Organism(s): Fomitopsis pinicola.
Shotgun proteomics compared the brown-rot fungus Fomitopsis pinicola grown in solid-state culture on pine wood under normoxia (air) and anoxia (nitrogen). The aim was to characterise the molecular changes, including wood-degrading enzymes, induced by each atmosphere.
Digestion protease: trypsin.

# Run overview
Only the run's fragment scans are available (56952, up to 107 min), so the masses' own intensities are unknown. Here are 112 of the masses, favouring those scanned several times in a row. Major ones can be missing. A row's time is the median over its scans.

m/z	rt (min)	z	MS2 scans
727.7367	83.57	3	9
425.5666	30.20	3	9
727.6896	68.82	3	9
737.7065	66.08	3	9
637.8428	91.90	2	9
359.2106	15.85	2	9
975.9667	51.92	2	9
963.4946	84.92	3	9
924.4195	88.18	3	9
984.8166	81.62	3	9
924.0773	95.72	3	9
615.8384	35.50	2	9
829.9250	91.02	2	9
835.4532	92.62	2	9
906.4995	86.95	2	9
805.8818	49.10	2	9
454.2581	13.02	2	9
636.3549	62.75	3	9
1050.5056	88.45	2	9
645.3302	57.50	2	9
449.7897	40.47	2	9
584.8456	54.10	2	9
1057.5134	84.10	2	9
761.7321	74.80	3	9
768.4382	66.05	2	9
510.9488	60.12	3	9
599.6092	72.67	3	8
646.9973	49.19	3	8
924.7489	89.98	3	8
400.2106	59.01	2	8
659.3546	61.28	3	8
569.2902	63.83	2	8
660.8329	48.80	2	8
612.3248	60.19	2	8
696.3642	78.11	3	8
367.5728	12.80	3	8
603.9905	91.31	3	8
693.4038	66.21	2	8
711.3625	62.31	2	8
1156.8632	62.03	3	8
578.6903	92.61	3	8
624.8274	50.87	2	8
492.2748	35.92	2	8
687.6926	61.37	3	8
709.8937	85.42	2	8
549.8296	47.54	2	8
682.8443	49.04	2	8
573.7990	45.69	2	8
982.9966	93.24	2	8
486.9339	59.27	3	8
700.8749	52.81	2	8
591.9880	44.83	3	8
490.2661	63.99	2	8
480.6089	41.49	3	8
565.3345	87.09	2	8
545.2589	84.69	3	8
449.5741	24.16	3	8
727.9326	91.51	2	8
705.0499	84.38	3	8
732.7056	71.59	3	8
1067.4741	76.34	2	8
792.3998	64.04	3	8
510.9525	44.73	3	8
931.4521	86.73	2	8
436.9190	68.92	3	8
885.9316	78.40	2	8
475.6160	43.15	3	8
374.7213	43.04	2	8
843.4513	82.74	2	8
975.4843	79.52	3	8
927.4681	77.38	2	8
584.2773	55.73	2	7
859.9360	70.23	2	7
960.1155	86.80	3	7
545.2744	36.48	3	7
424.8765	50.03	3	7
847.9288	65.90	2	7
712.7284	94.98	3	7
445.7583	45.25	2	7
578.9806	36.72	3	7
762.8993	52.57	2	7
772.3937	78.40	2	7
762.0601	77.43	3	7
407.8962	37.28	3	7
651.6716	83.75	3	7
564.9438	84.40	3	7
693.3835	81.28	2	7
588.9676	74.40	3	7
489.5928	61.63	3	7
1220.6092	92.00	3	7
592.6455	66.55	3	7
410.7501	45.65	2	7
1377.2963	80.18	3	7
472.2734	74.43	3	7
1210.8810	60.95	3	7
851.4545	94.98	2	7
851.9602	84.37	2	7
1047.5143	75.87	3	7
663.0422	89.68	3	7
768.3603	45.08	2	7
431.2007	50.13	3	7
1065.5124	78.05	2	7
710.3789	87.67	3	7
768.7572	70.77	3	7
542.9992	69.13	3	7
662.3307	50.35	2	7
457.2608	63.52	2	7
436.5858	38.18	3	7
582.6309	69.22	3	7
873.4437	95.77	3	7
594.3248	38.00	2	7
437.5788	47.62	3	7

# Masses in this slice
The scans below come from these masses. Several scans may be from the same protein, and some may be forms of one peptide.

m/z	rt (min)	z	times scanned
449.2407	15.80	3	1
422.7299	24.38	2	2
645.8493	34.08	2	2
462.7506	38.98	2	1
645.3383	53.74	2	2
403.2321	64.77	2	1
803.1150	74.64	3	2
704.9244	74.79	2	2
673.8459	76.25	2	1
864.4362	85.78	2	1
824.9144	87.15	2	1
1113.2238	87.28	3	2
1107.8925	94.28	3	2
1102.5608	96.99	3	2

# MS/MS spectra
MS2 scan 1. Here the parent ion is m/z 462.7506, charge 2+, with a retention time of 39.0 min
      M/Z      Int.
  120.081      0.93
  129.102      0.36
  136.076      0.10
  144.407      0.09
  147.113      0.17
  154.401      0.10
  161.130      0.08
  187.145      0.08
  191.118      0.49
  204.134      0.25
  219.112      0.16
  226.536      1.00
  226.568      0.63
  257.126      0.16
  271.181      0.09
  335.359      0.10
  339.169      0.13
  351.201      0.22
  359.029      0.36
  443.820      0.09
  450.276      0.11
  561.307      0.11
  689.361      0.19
Ion assignments: 120.08: Imm-F, 191.12: a2, 129.10: y1-H2O, 204.13: y2, 351.20: y3, 689.36: y6-NH3, 147.11: y1, 219.11: b2, 257.13: internal QQ, 561.31: y5-NH3
ID: AFQQVFGK
Est. probability: 99%
From: Structural maintenance of chromosomes protein (FOMPIDRAFT_1037945, S8DX93, Fomitopsis schrenkii)

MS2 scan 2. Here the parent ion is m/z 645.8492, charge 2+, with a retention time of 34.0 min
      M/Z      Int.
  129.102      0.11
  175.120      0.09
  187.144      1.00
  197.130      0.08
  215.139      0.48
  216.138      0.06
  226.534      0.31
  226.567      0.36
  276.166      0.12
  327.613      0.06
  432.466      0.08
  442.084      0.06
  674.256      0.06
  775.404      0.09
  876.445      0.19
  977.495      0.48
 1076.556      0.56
Ion assignments: 187.14: a2, 1076.56: y9, 215.14: b2, 977.50: y8, 876.45: y7, 276.17: y2, 775.40: y6, 175.12: y1, 197.13: b2-H2O
ID: TIVTTEQEITR
Est. probability: 99%
From: Structural maintenance of chromosomes protein (FOMPIDRAFT_1037945, S8DX93, Fomitopsis schrenkii)

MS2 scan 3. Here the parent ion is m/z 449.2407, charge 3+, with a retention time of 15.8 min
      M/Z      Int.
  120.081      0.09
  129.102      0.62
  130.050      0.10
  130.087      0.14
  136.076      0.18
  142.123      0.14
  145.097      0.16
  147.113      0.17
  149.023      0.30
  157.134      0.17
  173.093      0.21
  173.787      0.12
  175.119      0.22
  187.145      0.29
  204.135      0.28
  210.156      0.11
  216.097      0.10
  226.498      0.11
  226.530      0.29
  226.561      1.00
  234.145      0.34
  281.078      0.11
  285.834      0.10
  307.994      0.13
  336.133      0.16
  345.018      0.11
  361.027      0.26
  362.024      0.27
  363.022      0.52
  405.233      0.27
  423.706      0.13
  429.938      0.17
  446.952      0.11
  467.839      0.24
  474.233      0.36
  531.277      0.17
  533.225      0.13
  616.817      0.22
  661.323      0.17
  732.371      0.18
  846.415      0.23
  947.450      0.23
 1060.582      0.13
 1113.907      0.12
Ion assignments: 474.23: y8^2, 187.15: a2, 846.42: y7, 947.45: y8, 616.82: y11^2, 175.12: y1, 732.37: y6, 661.32: y5, 533.23: y4, 423.71: y7^2
ID: ITALTNAKDNER
Est. probability: 99%
From: Structural maintenance of chromosomes protein (FOMPIDRAFT_1037945, S8DX93, Fomitopsis schrenkii)

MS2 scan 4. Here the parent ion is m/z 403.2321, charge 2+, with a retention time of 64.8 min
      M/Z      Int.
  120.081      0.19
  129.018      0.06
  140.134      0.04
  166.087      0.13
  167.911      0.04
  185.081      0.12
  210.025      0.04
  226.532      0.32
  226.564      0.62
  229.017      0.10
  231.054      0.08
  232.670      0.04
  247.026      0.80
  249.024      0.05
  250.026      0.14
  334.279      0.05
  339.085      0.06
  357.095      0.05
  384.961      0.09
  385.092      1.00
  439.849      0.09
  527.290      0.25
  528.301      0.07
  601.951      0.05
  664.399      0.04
Ion assignments: 527.29: b5, 120.08: Imm-F, 166.09: y1
ID: RGVVDLF
Est. probability: 90%
From: Amidohydrolase-related domain-containing protein (FOMPIDRAFT_1128965, S8FFQ5, Fomitopsis schrenkii)

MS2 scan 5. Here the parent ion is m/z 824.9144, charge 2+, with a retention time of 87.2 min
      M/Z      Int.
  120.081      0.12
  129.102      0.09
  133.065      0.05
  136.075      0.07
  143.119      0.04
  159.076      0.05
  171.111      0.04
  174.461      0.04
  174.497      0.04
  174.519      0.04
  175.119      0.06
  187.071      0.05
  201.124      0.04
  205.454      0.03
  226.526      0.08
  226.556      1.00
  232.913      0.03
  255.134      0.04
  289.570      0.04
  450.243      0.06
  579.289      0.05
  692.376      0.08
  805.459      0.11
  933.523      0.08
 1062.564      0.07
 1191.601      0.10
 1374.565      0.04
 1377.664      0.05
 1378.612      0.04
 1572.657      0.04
Ion assignments: 120.08: Imm-F, 805.46: y7, 1191.60: y10, 692.38: y6, 933.52: y8, 1062.56: y9, 175.12: y1, 450.24: y4, 579.29: y5, 1377.66: y12, 143.12: a2, 171.11: b2
ID: GLTGEEEQLIEAFGR
Est. probability: 99%
From: Structural maintenance of chromosomes protein (FOMPIDRAFT_1037945, S8DX93, Fomitopsis schrenkii)

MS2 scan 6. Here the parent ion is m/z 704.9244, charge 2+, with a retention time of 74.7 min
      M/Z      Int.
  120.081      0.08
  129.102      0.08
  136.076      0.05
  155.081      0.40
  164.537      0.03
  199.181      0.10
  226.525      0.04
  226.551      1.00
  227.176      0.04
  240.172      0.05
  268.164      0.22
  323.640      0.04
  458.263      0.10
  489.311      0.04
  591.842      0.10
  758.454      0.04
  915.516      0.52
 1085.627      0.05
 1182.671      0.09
Ion assignments: 915.52: y9, 268.16: internal LPG, 199.18: a2, 458.26: y9^2, 591.84: y12^2, 1182.67: y12, 129.10: y1-H2O, 1085.63: y11, 227.18: b2, 489.31: y5
ID: ILPGLPLSEASAIK
Est. probability: 90%
From: Amidohydrolase-related domain-containing protein (FOMPIDRAFT_1128965, S8FFQ5, Fomitopsis schrenkii)

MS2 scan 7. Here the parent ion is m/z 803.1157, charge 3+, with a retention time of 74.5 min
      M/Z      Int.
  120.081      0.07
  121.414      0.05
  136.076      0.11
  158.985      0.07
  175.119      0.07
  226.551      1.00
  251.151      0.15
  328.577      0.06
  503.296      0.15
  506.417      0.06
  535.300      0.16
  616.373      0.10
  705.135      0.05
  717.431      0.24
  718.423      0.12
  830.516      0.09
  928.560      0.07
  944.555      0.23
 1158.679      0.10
Ion assignments: 717.43: y7, 944.56: y9, 535.30: b5, 251.15: b2, 503.30: y5, 1158.68: y11, 616.37: y6, 830.52: y8, 175.12: y1
ID: LHGVQPLSSQTTTLNLTLGSLAR
Est. probability: 90%
From: xylan 1,4-beta-xylosidase (FOMPIDRAFT_85022, S8E7L3, Fomitopsis schrenkii)

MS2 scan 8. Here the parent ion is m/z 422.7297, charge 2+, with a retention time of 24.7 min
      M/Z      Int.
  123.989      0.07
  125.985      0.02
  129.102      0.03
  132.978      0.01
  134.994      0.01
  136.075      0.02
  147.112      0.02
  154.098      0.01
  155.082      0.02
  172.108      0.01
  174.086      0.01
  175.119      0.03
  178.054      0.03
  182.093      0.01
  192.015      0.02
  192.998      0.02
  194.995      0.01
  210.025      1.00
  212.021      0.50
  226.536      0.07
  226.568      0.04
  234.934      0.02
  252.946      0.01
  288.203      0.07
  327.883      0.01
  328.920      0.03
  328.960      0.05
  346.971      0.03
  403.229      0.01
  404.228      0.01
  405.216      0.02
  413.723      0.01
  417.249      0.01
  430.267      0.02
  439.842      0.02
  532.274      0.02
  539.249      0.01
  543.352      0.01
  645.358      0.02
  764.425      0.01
Ion assignments: 288.20: y2, 175.12: y1, 645.36: y5, 532.27: y4, 182.09: b2-H2O, 539.25: b5-H2O, 413.72: precursor-H2O^2, 403.23: y3, 172.11: a2
ID: QALEDIR
Est. probability: 90%
From: Structural maintenance of chromosomes protein (FOMPIDRAFT_1037945, S8DX93, Fomitopsis schrenkii)

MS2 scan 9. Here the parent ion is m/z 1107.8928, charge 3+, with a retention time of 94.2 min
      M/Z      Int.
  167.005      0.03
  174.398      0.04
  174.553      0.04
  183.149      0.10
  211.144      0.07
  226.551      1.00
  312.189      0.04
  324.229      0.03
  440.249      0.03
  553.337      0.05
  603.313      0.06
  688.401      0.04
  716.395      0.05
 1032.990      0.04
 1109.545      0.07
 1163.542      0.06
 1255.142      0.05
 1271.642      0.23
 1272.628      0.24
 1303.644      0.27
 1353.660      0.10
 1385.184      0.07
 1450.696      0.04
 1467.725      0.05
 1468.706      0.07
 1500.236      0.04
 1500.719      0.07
Ion assignments: 1303.64: y24^2, 1271.64: y24-CH4SO^2, 183.15: a2, 211.14: b2, 1500.72: y14-H2O, 1385.18: y25^2, 603.31: internal PITQY, 716.40: b6, 553.34: b5, 688.40: a6, 440.25: internal PITQ, 324.23: b3
ID: LPITQYPLAYVNEVAMTDM(ox)SLRPSATNPGR
Est. probability: 30%
Other contenders: LPITQYPLAYVNEVAM(ox)TDMSLRPSATNPGR (prob. 30%); other (prob. 40%)
Positional isomers that this scan does not fully resolve.
From: xylan 1,4-beta-xylosidase (FOMPIDRAFT_85022, S8E7L3, Fomitopsis schrenkii), if the peptide is right

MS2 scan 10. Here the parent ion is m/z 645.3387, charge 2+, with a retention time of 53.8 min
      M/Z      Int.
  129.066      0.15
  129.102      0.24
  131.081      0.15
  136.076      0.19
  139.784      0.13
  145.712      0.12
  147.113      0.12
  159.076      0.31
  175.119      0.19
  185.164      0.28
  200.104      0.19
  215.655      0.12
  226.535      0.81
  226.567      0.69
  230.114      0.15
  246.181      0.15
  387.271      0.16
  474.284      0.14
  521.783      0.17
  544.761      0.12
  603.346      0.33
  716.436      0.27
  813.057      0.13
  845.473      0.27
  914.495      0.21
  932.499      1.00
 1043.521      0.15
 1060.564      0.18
Ion assignments: 932.50: y8, 603.35: y5, 159.08: b2, 845.47: y7, 716.44: y6, 914.50: y8-H2O, 200.10: internal AQ, 175.12: y1, 1060.56: y9, 521.78: y9-H2O^2, 387.27: y3, 131.08: a2, 230.11: b3, 129.07: internal GA
ID: TGAQSELTDLVR
Est. probability: 99%
From: Structural maintenance of chromosomes protein (FOMPIDRAFT_1037945, S8DX93, Fomitopsis schrenkii)

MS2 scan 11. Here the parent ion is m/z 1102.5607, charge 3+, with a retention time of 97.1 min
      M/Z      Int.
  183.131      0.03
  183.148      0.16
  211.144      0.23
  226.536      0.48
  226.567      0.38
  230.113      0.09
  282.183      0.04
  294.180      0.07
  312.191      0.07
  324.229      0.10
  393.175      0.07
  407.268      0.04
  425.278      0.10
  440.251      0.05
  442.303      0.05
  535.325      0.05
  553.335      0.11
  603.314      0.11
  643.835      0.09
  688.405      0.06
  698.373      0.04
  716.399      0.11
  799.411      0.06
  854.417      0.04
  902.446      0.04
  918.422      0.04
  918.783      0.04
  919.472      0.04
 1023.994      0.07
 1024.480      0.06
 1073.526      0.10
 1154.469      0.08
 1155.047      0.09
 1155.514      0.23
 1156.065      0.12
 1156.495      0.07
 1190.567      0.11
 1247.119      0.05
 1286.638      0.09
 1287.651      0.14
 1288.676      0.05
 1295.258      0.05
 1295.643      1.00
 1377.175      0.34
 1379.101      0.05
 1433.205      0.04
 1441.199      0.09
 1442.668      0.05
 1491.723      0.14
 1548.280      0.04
Ion assignments: 1295.64: y24^2, 1377.18: y25^2, 211.14: b2, 183.15: a2, 1491.72: y27^2, 553.34: b5, 1190.57: y22^2, 603.31: internal PITQY, 716.40: b6, 1073.53: y20^2, 425.28: b4, 324.23: b3, 643.84: y12^2, 230.11: internal TQ, 1441.20: y26^2, 1155.05: y21^2, 1023.99: y19^2, 393.18: internal TQY, 294.18: internal PIT-H2O, 312.19: internal PIT, 688.41: a6, 799.41: y8, 440.25: internal PITQ, 1247.12: y23^2, 535.33: b5-H2O, 1548.28: y28^2, 407.27: b4-H2O, 282.18: internal PLA, 902.45: y17^2
ID: LPITQYPLAYVNEVAMTDMSLRPSATNPGR
Est. probability: 90%
From: xylan 1,4-beta-xylosidase (FOMPIDRAFT_85022, S8E7L3, Fomitopsis schrenkii)

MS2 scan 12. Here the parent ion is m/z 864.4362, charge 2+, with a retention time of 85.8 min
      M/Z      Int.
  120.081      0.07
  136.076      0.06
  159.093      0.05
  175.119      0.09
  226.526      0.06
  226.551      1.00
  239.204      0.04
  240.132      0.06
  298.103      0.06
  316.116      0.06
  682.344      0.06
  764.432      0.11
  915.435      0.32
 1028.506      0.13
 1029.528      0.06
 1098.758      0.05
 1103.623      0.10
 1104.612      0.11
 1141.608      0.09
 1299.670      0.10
Ion assignments: 915.44: y7, 1028.51: y8, 1299.67: y11, 175.12: y1, 1141.61: y9, 316.12: b3, 298.10: b3-H2O, 682.34: b7-H2O, 159.09: Imm-W
ID: EADLGTLLPEWEAQR
Est. probability: 90%
From: Structural maintenance of chromosomes protein (FOMPIDRAFT_1037945, S8DX93, Fomitopsis schrenkii)

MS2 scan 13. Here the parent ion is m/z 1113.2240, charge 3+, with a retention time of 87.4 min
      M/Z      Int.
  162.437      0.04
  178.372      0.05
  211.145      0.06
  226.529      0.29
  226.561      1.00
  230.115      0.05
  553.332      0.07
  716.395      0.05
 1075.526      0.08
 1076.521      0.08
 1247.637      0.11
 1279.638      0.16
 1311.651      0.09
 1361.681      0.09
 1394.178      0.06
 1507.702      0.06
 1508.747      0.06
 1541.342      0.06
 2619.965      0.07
Relative to scan 11, the neutral mass is about 31.99 Da heavier. The peaks in common include scan 11's b2, b5 and b6. Shifted by that mass, divided by the ion's charge: scan 11's y24^2 to 1311.65, y27^2 to 1507.70.
Ion assignments: 1279.64: y24-CH4SO^2, 1311.65: y24^2, 1075.53: y29^3, 553.33: b5, 211.15: b2, 1507.70: y27^2, 716.40: b6
ID: LPITQYPLAYVNEVAM(ox)TDM(ox)SLRPSATNPGR
Est. probability: 60%
Other contenders: other (prob. 40%)
From: xylan 1,4-beta-xylosidase (FOMPIDRAFT_85022, S8E7L3, Fomitopsis schrenkii), if the peptide is right

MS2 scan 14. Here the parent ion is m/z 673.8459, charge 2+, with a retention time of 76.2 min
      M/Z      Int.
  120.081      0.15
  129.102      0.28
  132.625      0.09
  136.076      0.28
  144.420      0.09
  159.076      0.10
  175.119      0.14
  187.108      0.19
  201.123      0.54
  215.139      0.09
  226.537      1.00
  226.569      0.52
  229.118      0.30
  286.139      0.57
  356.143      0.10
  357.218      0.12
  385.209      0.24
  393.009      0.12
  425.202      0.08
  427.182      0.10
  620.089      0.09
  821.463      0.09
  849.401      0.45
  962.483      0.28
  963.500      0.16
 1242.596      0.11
Ion assignments: 286.14: b3, 201.12: a2, 849.40: y7, 229.12: b2, 129.10: y1-H2O, 962.48: y8, 385.21: b4, 120.08: Imm-F, 356.14: internal PEE, 427.18: internal PEEA, 425.20: y7^2
ID: DLGVLPEEAFEK
Est. probability: 90%
From: Structural maintenance of chromosomes protein (FOMPIDRAFT_1037945, S8DX93, Fomitopsis schrenkii)

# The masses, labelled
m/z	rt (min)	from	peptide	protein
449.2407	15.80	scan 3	ITALTNAKDNER	Structural maintenance of chromosomes protein (S8DX93)
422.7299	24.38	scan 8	QALEDIR	Structural maintenance of chromosomes protein (S8DX93)
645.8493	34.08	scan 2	TIVTTEQEITR	Structural maintenance of chromosomes protein (S8DX93)
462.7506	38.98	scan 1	AFQQVFGK	Structural maintenance of chromosomes protein (S8DX93)
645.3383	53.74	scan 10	TGAQSELTDLVR	Structural maintenance of chromosomes protein (S8DX93)
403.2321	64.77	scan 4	RGVVDLF	Amidohydrolase-related domain-containing protein (S8FFQ5)
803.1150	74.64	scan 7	LHGVQPLSSQTTTLNLTLGSLAR	xylan 1,4-beta-xylosidase (S8E7L3)
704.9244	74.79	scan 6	ILPGLPLSEASAIK	Amidohydrolase-related domain-containing protein (S8FFQ5)
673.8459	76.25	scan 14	DLGVLPEEAFEK	Structural maintenance of chromosomes protein (S8DX93)
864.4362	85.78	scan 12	EADLGTLLPEWEAQR	Structural maintenance of chromosomes protein (S8DX93)
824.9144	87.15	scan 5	GLTGEEEQLIEAFGR	Structural maintenance of chromosomes protein (S8DX93)
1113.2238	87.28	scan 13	LPITQYPLAYVNEVAM(ox)TDM(ox)SLRPSATNPGR (uncertain)	xylan 1,4-beta-xylosidase (S8E7L3), if the peptide is right
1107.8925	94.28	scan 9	LPITQYPLAYVNEVAMTDM(ox)SLRPSATNPGR (only a guess)	xylan 1,4-beta-xylosidase (S8E7L3), if the peptide is right
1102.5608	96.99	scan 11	LPITQYPLAYVNEVAMTDMSLRPSATNPGR	xylan 1,4-beta-xylosidase (S8E7L3)

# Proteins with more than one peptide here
- Scans 1, 2, 3, 5, 8, 10, 12 and 14: 8 peptides of Structural maintenance of chromosomes protein (FOMPIDRAFT_1037945, S8DX93, Fomitopsis schrenkii). These scans cover residues 145-156, 290-301, 342-356, 426-432, 615-622, 695-705, 780-794 and 942-953 of its 1204 residues.
- Scans 4 and 6: 2 peptides of Amidohydrolase-related domain-containing protein (FOMPIDRAFT_1128965, S8FFQ5, Fomitopsis schrenkii). These scans cover residues 793-806 and 894-900 of its 900 residues.
- Scans 7 and 11: 2 peptides of xylan 1,4-beta-xylosidase (FOMPIDRAFT_85022, S8E7L3, Fomitopsis schrenkii). These scans cover residues 566-595 and 693-715 of its 759 residues. Scans 9 and 13 may belong here too.